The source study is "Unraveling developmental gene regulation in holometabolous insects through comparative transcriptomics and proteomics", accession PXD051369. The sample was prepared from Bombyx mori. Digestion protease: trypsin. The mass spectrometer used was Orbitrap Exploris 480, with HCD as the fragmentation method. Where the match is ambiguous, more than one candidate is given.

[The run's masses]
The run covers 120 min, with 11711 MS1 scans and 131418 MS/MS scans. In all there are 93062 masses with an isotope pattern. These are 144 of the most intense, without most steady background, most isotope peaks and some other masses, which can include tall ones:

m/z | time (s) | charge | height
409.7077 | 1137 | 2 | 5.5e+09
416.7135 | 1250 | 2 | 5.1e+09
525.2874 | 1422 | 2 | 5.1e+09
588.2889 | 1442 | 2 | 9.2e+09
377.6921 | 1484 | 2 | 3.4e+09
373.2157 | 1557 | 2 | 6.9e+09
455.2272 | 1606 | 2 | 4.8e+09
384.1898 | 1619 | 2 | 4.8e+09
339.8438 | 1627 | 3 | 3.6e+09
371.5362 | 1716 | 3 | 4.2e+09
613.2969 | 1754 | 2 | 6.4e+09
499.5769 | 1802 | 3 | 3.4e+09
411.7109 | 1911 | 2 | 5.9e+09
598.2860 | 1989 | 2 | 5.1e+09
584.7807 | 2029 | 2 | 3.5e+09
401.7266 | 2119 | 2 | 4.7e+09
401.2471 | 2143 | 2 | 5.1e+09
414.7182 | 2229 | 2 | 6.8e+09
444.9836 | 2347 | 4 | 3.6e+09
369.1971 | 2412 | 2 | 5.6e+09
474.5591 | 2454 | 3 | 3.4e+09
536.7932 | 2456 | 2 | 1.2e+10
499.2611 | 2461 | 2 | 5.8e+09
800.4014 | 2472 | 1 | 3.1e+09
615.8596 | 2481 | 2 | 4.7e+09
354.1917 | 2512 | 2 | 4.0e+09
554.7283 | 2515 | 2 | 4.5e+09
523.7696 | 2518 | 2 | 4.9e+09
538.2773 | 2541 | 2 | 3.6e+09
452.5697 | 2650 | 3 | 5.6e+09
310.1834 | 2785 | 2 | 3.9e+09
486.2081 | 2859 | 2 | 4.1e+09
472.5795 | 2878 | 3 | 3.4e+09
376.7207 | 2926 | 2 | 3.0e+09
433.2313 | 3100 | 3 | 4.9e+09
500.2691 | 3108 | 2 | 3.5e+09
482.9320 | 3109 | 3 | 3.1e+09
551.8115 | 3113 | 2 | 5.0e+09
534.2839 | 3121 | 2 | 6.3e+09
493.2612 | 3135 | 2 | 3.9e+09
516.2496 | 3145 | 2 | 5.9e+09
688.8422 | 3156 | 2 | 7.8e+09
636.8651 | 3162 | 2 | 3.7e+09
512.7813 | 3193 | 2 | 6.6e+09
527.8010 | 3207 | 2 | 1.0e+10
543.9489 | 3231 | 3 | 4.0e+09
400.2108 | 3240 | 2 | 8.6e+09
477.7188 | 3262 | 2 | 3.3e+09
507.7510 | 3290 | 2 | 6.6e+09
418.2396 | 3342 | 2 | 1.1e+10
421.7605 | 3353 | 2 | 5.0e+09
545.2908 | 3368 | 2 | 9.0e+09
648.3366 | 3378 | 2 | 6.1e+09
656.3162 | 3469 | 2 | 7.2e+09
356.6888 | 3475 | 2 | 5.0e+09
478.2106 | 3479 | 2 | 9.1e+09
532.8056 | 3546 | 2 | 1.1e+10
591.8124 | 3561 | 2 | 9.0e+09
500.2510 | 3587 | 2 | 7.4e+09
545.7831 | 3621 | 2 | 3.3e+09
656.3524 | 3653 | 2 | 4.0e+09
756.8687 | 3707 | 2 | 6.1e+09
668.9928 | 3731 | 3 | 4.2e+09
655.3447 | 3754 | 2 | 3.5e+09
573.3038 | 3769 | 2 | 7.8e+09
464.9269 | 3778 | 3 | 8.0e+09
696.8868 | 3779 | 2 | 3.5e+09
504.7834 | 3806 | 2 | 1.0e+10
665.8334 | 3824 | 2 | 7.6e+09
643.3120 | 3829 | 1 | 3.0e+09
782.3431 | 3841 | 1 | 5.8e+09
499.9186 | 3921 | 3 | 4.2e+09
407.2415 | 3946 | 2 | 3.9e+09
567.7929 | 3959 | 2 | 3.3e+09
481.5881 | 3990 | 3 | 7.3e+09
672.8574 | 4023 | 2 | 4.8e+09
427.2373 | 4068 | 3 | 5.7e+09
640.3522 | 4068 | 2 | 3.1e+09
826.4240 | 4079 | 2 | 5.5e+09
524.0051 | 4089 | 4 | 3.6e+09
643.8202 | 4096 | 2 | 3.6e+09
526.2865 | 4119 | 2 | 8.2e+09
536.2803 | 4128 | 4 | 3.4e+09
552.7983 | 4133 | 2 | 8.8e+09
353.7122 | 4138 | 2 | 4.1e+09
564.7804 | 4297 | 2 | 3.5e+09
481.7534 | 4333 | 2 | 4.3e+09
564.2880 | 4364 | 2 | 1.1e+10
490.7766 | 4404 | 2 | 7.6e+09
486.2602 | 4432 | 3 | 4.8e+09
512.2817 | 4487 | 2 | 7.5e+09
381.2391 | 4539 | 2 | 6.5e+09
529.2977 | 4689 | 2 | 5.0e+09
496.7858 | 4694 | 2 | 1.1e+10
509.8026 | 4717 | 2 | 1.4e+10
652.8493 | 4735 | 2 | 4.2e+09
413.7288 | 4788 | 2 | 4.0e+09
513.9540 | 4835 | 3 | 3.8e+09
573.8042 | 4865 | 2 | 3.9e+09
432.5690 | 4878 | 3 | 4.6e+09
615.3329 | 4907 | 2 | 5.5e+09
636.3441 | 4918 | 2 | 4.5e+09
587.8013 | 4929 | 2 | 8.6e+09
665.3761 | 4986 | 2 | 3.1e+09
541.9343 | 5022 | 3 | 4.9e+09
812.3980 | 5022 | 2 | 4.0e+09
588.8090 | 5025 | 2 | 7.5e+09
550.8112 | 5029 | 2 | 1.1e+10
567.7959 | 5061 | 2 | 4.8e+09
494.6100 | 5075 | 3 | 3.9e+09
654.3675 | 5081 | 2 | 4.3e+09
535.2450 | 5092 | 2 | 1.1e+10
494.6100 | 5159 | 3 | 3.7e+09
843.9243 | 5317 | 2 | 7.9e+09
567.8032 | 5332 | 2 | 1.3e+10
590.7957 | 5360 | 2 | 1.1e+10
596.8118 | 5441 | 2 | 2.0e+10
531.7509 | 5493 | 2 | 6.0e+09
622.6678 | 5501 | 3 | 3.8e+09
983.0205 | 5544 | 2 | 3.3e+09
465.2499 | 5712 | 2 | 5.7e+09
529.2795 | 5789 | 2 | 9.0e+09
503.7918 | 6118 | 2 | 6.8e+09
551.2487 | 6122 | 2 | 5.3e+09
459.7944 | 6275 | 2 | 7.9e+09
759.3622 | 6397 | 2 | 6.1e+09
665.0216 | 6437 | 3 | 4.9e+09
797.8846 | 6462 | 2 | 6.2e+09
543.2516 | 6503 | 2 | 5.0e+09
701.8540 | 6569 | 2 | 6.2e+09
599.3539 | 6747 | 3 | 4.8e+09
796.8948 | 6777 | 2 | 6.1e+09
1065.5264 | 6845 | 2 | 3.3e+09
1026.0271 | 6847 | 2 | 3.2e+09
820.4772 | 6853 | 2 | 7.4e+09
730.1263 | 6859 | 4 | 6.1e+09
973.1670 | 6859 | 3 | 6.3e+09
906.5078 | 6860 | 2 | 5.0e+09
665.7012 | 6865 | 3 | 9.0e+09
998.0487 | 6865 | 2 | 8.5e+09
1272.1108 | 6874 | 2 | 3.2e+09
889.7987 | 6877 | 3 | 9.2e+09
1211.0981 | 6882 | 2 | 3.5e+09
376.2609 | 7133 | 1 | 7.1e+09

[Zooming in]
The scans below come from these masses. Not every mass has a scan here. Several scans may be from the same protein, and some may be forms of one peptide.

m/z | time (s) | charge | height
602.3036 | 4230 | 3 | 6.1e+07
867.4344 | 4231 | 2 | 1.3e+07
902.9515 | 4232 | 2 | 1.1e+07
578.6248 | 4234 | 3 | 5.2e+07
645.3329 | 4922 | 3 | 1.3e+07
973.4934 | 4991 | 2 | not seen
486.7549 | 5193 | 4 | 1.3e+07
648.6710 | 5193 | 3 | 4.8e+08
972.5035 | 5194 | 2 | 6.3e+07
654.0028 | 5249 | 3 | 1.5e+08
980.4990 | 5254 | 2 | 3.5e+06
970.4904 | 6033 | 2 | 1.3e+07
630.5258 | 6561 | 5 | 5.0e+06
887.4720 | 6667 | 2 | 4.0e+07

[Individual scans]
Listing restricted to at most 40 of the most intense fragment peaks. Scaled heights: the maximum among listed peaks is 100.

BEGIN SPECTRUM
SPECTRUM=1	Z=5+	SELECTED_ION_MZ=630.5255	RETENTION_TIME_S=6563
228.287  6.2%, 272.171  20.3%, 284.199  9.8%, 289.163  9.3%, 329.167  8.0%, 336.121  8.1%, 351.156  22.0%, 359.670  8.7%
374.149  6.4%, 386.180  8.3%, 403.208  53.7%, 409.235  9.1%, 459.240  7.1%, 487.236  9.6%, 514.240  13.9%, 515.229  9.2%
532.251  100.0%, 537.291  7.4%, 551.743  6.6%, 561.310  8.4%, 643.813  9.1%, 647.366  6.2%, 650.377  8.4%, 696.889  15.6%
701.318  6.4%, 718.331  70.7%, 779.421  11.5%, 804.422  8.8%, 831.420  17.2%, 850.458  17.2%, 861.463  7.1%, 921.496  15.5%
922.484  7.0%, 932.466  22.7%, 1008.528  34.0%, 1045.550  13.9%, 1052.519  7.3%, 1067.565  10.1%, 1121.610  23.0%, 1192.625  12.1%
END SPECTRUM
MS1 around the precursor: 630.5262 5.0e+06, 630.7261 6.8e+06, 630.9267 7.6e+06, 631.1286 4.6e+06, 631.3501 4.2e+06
Peak assignments: 289.163 = y2, 403.208 = y3, 532.251 = y4, 718.331 = y5, 359.670 = y5^2, 831.420 = y6, 932.466 = y7, 1045.550 = y8, 1192.625 = y9, 643.813 = b12^2, 386.180 = y3-NH3, 514.240 = y4-H2O, 515.229 = y4-NH3, 351.156 = y5-NH3^2, 336.121 = int(YGD), 459.240 = int(SWK(cam))
Best candidate: IAYGDGVDKHTELVSWK(cam)FITLWENNR (confidence 25%) / (cam)-IAYGDGVDKHTELVSWKFITLWENNR (confidence 5%)

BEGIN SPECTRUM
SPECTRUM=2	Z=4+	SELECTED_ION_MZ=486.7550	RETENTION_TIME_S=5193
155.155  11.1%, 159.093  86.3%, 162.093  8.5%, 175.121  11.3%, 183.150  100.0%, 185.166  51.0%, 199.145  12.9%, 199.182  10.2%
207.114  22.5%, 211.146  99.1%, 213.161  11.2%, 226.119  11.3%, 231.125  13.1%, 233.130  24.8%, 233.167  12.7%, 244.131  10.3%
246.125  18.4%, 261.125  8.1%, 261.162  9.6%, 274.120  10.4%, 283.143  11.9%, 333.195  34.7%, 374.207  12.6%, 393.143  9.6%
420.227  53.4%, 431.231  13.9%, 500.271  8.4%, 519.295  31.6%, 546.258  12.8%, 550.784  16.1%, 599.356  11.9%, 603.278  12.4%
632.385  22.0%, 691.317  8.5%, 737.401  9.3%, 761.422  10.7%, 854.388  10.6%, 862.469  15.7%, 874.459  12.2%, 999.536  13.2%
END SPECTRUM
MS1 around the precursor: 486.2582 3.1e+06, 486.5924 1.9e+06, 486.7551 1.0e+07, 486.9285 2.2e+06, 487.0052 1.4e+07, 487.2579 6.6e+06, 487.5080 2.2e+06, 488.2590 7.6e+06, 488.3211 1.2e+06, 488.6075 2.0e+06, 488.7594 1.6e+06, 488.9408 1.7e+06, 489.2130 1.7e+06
Peak assignments: 333.195 = y2, 420.227 = y3, 519.295 = y4, 632.385 = y5, 761.422 = y6, 862.469 = y7, 999.536 = y8, 500.271 = y8^2, 211.146 = b2, 374.207 = b3, 431.231 = b4, 546.258 = b5, 603.278 = b6, 183.150 = a2, 185.166 = int(LV-CO), 213.161 = int(LV), 244.131 = int(DK), 246.125 = int(SW-CO), 274.120 = int(SW), 393.143 = int(YGDG), 159.093 = Imm-W
Best candidate: (+26)-IAYGDGVDKHTELVSWK (confidence 90%)

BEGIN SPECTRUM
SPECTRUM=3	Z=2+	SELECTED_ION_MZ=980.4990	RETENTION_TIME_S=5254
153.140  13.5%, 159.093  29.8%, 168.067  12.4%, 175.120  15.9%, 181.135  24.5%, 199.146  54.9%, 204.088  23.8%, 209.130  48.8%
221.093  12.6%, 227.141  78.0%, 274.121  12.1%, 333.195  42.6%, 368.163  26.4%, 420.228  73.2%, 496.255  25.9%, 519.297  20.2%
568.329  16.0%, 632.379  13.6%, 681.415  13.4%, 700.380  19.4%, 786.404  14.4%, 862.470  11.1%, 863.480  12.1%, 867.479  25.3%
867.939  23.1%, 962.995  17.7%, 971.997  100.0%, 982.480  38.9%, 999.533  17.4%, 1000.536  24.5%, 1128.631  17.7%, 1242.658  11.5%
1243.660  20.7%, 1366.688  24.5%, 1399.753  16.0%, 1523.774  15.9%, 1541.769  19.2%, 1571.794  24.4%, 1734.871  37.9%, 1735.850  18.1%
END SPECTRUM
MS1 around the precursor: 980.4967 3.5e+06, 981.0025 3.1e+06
Against scan 2, the neutral mass is about 15.99 Da heavier. The peaks in common include that scan's y2, y3, y4, y5, y7 and y8. Moved by the same mass: that scan's b2 to 227.141.
Peak assignments: 333.195 = y2, 420.228 = y3, 519.297 = y4, 632.379 = y5, 862.470 = y7, 999.533 = y8, 1242.658 = y10, 227.141 = b2, 209.130 = b2-H2O, 199.146 = a2, 971.997 = precursor-NH3^2, 221.093 = int(YG), 274.121 = int(SW), 496.255 = int(KHTE), 159.093 = Imm-W, 863.480 = y7 13C
Best candidate: (ac)-IAYGDGVDKHTELVSWK (confidence 85%)

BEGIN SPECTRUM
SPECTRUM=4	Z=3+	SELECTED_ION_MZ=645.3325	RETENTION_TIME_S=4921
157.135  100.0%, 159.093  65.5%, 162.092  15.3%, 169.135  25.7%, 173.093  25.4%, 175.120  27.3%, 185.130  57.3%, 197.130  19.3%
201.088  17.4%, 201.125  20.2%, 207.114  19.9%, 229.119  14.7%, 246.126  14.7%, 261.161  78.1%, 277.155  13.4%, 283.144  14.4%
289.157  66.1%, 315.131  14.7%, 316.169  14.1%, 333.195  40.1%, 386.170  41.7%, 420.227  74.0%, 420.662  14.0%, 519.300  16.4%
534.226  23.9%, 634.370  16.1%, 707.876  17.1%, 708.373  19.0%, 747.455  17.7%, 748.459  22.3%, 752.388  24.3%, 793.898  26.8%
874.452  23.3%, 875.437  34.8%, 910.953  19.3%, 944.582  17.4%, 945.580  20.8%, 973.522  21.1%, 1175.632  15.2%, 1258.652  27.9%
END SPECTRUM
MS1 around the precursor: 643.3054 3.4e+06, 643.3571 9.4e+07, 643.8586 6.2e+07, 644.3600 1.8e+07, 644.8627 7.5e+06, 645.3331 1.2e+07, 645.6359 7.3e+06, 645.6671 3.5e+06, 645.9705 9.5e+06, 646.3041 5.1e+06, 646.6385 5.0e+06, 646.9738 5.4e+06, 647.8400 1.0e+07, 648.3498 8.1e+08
Against scan 2, the neutral mass is about 10.02 Da lighter. Recurring here: that scan's y2, y3 and y4.
Peak assignments: 333.195 = y2, 420.227 = y3, 519.300 = y4, 1258.652 = y10, 707.876 = y12^2, 793.898 = y14^2, 875.437 = y15^2, 910.953 = y16^2, 185.130 = b2, 316.169 = y2-NH3, 157.135 = a2, 159.093 = Imm-W, 708.373 = y12^2 13C
Best candidate: IAYGDGVDKH(ox)TELVSWK (confidence 65%)

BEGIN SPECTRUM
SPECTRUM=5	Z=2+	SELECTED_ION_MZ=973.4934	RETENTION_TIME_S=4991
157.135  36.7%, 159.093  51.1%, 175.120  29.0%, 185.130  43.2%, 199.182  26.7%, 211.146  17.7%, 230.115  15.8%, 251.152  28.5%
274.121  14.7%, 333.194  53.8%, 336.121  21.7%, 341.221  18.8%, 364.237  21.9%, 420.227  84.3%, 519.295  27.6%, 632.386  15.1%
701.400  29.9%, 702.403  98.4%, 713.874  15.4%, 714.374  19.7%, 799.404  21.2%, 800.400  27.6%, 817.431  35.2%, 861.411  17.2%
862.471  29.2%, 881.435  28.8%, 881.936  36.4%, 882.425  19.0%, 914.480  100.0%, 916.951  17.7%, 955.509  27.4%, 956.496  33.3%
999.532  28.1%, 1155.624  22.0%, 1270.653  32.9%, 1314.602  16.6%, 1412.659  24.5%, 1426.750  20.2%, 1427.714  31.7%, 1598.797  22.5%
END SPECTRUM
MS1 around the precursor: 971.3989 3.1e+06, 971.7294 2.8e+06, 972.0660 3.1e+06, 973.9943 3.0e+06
Relative to scan 2, the neutral mass is about 1.98 Da heavier. Shared peaks include scan 2's y2, y3, y4, y5, y7 and y8.
Peak assignments: 333.194 = y2, 420.227 = y3, 519.295 = y4, 632.386 = y5, 862.471 = y7, 999.532 = y8, 1155.624 = y9, 1270.653 = y10, 1426.750 = y12, 713.874 = y12^2, 1598.797 = y14, 881.435 = y15^2, 916.951 = y16^2, 185.130 = b2, 1314.602 = b12, 157.135 = a2, 274.121 = int(SW), 336.121 = int(YGD), 159.093 = Imm-W, 714.374 = y12^2 13C, 881.936 = y15^2 13C
Best candidate: IAYGDGVDK(fo)HTELVSWK (confidence 90%)

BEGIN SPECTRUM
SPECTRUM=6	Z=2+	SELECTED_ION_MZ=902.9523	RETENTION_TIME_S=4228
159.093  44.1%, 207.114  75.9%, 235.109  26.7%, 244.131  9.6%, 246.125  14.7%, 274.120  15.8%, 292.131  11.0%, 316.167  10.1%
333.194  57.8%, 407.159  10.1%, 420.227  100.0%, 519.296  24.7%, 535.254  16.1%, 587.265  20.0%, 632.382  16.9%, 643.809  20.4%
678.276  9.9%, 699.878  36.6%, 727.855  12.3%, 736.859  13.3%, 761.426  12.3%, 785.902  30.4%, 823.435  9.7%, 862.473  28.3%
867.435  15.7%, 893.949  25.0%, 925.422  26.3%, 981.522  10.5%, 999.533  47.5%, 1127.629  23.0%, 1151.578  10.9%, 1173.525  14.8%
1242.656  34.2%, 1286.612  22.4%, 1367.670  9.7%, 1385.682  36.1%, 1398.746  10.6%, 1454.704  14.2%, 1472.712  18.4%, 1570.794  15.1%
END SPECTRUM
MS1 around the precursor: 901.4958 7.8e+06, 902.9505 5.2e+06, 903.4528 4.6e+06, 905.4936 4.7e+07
Compared with scan 2, this peptide measures about 139.10 Da lighter. The peaks in common include scan 2's y2, y3, y4, y5, y6, y7 and y8. Shifted by that mass: that scan's b3 to 235.109 (b2 here), b4 to 292.131 (b3 here), b5 to 407.159 (b4 here).
Peak assignments: 333.194 = y2, 420.227 = y3, 519.296 = y4, 632.382 = y5, 761.426 = y6, 862.473 = y7, 999.533 = y8, 1127.629 = y9, 1242.656 = y10, 1398.746 = y12, 699.878 = y12^2, 1570.794 = y14, 785.902 = y14^2, 867.435 = y15^2, 235.109 = b2, 292.131 = b3, 407.159 = b4, 678.276 = b7, 1173.525 = b11, 587.265 = b11^2, 1286.612 = b12, 643.809 = b12^2, 1385.682 = b13, 1472.712 = b14, 736.859 = b14^2, 316.167 = y2-NH3, 981.522 = y8-H2O, 274.120 = b3-H2O, 925.422 = b9-H2O, 1367.670 = b13-H2O, 1454.704 = b14-H2O, 727.855 = b14-H2O^2, 207.114 = a2, 893.949 = precursor-H2O^2, 244.131 = int(DK), 159.093 = Imm-W
Best candidate: AYGDGVDKHTELVSWK (confidence 99%)

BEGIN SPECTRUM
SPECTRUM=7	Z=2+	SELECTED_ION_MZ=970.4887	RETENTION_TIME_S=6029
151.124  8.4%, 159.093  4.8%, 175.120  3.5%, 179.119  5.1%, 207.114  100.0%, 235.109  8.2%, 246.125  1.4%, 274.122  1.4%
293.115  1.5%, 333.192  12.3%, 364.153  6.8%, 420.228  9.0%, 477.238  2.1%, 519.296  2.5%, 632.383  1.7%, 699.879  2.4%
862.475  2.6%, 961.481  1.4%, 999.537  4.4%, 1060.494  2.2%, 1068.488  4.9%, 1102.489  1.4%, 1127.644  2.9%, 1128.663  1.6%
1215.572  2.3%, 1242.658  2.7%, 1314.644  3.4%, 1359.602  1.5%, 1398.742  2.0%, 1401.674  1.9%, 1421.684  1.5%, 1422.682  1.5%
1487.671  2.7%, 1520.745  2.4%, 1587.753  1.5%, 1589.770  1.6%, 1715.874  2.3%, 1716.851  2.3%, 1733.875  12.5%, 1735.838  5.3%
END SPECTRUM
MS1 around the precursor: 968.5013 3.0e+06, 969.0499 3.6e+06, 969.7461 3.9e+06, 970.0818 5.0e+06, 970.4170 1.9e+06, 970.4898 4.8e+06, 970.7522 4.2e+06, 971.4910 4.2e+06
Peak assignments: no ion series assigned
Best candidate: not identified

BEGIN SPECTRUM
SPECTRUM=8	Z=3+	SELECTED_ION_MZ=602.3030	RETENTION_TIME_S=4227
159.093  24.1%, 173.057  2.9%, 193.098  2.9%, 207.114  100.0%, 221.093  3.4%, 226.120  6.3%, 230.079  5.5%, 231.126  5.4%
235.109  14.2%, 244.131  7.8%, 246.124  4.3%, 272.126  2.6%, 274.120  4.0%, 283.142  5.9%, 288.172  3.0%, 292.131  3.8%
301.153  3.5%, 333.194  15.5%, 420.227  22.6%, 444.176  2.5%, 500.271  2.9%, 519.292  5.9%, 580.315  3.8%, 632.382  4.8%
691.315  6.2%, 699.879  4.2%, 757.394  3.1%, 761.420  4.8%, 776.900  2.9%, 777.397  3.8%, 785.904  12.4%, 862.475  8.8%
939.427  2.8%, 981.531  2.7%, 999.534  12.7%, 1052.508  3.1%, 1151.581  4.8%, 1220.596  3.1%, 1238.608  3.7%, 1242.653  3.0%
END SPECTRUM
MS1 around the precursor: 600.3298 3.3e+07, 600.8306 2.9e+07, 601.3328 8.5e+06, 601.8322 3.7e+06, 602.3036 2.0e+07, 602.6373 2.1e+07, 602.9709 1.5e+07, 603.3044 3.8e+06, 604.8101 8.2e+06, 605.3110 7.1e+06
Same neutral mass as scan 6, in a different charge state and at about the same time. Recurring here: scan 6's y4, y5, y6, y7, y8, y10, y12^2 and y14^2.
Peak assignments: 333.194 = y2, 420.227 = y3, 519.292 = y4, 632.382 = y5, 761.420 = y6, 862.475 = y7, 999.534 = y8, 500.271 = y8^2, 1242.653 = y10, 699.879 = y12^2, 757.394 = y13^2, 785.904 = y14^2, 235.109 = b2, 292.131 = b3, 981.531 = y8-H2O, 776.900 = y14-H2O^2, 777.397 = y14-NH3^2, 274.120 = b3-H2O, 207.114 = a2, 173.057 = int(GD), 193.098 = int(YG-CO), 221.093 = int(YG), 230.079 = int(GDG), 244.131 = int(DK), 272.126 = int(DGV), 159.093 = Imm-W
Best candidate: AYGDGVDKHTELVSWK (confidence 99%)

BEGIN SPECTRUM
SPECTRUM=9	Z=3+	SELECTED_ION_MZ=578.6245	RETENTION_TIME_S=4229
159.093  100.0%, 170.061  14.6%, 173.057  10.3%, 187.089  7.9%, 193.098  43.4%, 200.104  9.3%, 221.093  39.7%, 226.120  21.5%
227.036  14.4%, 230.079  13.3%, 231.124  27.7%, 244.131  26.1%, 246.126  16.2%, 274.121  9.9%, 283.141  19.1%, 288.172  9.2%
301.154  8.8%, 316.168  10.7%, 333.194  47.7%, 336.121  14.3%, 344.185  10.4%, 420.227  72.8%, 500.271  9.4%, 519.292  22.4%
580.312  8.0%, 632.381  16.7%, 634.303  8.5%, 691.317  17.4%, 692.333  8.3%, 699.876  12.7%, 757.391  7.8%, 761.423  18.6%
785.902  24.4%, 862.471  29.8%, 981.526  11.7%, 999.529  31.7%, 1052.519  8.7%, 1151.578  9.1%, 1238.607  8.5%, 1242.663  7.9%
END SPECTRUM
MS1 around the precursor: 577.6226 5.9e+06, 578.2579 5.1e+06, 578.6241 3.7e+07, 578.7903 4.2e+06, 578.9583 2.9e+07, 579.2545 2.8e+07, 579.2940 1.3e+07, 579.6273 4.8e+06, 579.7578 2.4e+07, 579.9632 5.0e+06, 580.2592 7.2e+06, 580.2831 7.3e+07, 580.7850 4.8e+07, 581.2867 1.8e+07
Against scan 8, the neutral mass is about 71.04 Da lighter. The peaks in common include that scan's y6, y7, y8, y8^2, y10, y12^2, y13^2 and y14^2. Moved by the same mass: that scan's b3 to 221.093 (b2 here).
Peak assignments: 333.194 = y2, 420.227 = y3, 519.292 = y4, 632.381 = y5, 761.423 = y6, 862.471 = y7, 999.529 = y8, 500.271 = y8^2, 1242.663 = y10, 699.876 = y12^2, 757.391 = y13^2, 785.902 = y14^2, 221.093 = b2, 336.121 = b3, 316.168 = y2-NH3, 981.526 = y8-H2O, 692.333 = b13-H2O^2, 193.098 = a2, 173.057 = int(GD), 230.079 = int(GDG), 244.131 = int(DK), 246.126 = int(SW-CO), 274.121 = int(SW), 344.185 = int(TEL), 159.093 = Imm-W
Best candidate: YGDGVDKHTELVSWK (confidence 99%)

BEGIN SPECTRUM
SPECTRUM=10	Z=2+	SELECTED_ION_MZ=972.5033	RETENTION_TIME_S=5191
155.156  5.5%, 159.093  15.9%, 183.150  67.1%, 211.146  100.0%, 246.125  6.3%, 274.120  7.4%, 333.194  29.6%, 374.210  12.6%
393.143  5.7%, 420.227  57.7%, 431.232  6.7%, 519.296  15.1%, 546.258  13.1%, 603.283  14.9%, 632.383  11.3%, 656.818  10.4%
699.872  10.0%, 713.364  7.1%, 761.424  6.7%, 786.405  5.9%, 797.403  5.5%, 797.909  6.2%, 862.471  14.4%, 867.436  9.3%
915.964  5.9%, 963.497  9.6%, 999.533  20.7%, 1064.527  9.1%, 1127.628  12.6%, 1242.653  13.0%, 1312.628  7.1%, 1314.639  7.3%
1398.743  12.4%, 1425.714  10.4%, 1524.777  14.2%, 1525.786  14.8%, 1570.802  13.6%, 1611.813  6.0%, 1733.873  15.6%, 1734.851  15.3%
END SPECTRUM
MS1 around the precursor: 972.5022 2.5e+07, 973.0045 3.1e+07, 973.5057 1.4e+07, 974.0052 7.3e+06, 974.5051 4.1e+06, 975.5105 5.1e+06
The same neutral mass as scan 2, at another charge and at about the same time. Shared peaks include that scan's b6, y2, y3, y4, y5, y6, y7 and y8.
Peak assignments: 333.194 = y2, 420.227 = y3, 519.296 = y4, 632.383 = y5, 761.424 = y6, 862.471 = y7, 999.533 = y8, 1127.628 = y9, 1242.653 = y10, 1398.743 = y12, 699.872 = y12^2, 1570.802 = y14, 1733.873 = y15, 867.436 = y15^2, 211.146 = b2, 374.210 = b3, 431.232 = b4, 546.258 = b5, 603.283 = b6, 1312.628 = b12, 656.818 = b12^2, 1425.714 = b13, 713.364 = b13^2, 1524.777 = b14, 1611.813 = b15, 1064.527 = b10-H2O, 797.403 = b15-H2O^2, 183.150 = a2, 963.497 = precursor-H2O^2, 246.125 = int(SW-CO), 274.120 = int(SW), 393.143 = int(YGDG), 159.093 = Imm-W, 797.909 = b15-H2O^2 13C, 1525.786 = b14 13C
Best candidate: (+26)-IAYGDGVDKHTELVSWK (confidence 70%)

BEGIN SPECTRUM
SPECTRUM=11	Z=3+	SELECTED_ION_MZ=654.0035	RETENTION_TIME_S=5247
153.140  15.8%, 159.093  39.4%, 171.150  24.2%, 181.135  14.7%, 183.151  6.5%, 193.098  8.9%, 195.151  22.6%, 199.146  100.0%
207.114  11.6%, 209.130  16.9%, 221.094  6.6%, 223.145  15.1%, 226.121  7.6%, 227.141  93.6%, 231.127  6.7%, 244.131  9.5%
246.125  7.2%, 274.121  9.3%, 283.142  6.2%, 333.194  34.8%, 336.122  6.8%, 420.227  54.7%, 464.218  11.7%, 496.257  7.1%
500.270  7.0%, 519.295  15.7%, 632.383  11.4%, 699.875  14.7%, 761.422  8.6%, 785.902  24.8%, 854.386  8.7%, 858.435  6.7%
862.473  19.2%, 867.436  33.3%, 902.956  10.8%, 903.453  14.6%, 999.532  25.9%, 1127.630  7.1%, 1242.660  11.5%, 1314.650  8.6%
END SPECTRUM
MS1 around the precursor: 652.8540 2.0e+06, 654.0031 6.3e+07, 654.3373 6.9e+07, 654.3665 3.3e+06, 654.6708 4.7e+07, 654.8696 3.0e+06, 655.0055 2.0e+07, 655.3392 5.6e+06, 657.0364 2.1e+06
The same neutral mass as scan 3, at another charge and at about the same time. The peaks in common include scan 3's b2, y2, y3, y4, y5, y7, y8 and y10.
Peak assignments: 333.194 = y2, 420.227 = y3, 519.295 = y4, 632.383 = y5, 761.422 = y6, 862.473 = y7, 999.532 = y8, 500.270 = y8^2, 1127.630 = y9, 1242.660 = y10, 699.875 = y12^2, 785.902 = y14^2, 867.436 = y15^2, 902.956 = y16^2, 227.141 = b2, 858.435 = y15-H2O^2, 209.130 = b2-H2O, 199.146 = a2, 193.098 = int(YG-CO), 221.094 = int(YG), 244.131 = int(DK), 246.125 = int(SW-CO), 274.121 = int(SW), 336.122 = int(YGD), 496.257 = int(KHTE), 159.093 = Imm-W, 903.453 = y16^2 13C
Best candidate: (ac)-IAYGDGVDKHTELVSWK (confidence 80%)

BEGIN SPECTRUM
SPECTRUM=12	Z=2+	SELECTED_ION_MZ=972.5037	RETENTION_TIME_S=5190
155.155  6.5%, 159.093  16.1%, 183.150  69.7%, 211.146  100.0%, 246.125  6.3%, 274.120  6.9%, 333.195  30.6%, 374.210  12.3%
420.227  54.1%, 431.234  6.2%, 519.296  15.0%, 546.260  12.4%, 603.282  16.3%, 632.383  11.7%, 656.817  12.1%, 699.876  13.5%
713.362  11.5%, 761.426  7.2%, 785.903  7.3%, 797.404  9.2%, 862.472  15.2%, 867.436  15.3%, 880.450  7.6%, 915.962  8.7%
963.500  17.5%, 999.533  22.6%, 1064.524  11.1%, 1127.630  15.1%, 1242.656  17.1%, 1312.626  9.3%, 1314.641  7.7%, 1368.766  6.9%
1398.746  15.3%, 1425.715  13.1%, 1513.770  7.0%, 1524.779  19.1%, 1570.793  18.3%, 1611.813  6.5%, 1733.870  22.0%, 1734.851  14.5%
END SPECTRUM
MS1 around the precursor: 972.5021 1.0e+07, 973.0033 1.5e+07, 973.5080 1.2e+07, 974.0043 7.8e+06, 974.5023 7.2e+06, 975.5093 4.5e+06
Same neutral mass as scan 2, at another charge and at about the same time. Recurring here: scan 2's b6, y2, y3, y4, y5, y6, y7 and y8.
Peak assignments: 333.195 = y2, 420.227 = y3, 519.296 = y4, 632.383 = y5, 761.426 = y6, 862.472 = y7, 999.533 = y8, 1127.630 = y9, 1242.656 = y10, 1398.746 = y12, 699.876 = y12^2, 1513.770 = y13, 1570.793 = y14, 785.903 = y14^2, 1733.870 = y15, 867.436 = y15^2, 211.146 = b2, 374.210 = b3, 431.234 = b4, 546.260 = b5, 603.282 = b6, 1312.626 = b12, 656.817 = b12^2, 1425.715 = b13, 713.362 = b13^2, 1524.779 = b14, 1611.813 = b15, 1064.524 = b10-H2O, 797.404 = b15-H2O^2, 183.150 = a2, 963.500 = precursor-H2O^2, 246.125 = int(SW-CO), 274.120 = int(SW), 159.093 = Imm-W
Best candidate: (+26)-IAYGDGVDKHTELVSWK (confidence 65%)

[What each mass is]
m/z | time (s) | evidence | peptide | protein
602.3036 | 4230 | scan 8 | AYGDGVDKHTELVSWK | Low molecular mass lipoprotein PBMHPC-23 (P09338)
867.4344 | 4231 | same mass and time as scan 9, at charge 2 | YGDGVDKHTELVSWK | Low molecular mass lipoprotein PBMHPC-23 (P09338)
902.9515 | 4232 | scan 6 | AYGDGVDKHTELVSWK | Low molecular mass lipoprotein PBMHPC-23 (P09338)
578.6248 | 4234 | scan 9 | YGDGVDKHTELVSWK | Low molecular mass lipoprotein PBMHPC-23 (P09338)
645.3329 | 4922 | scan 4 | IAYGDGVDKH(ox)TELVSWK (uncertain) | Low molecular mass lipoprotein PBMHPC-23 (P09338), if the peptide is right
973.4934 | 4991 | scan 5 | IAYGDGVDK(fo)HTELVSWK | Low molecular mass lipoprotein PBMHPC-23 (P09338)
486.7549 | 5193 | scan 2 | (+26)-IAYGDGVDKHTELVSWK | Low molecular mass lipoprotein PBMHPC-23 (P09338)
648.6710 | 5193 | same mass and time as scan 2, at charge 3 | (+26)-IAYGDGVDKHTELVSWK | Low molecular mass lipoprotein PBMHPC-23 (P09338)
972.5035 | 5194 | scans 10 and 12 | (+26)-IAYGDGVDKHTELVSWK (uncertain) | Low molecular mass lipoprotein PBMHPC-23 (P09338), if the peptide is right
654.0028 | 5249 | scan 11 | (ac)-IAYGDGVDKHTELVSWK (uncertain) | Low molecular mass lipoprotein PBMHPC-23 (P09338), if the peptide is right
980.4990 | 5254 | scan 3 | (ac)-IAYGDGVDKHTELVSWK | Low molecular mass lipoprotein PBMHPC-23 (P09338)
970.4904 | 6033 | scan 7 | unknown | -
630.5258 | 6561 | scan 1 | IAYGDGVDKHTELVSWK(cam)FITLWENNR (only a guess) | Low molecular mass lipoprotein PBMHPC-23 (P09338), if the peptide is right
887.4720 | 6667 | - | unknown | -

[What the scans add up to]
- Scans 2, 3, 5, 6, 8 and 9: 3 peptides of Low molecular mass lipoprotein PBMHPC-23 (P09338). These scans cover residues 137-153 of its 264 residues. Scans 1, 4, 10, 11 and 12 may belong here too.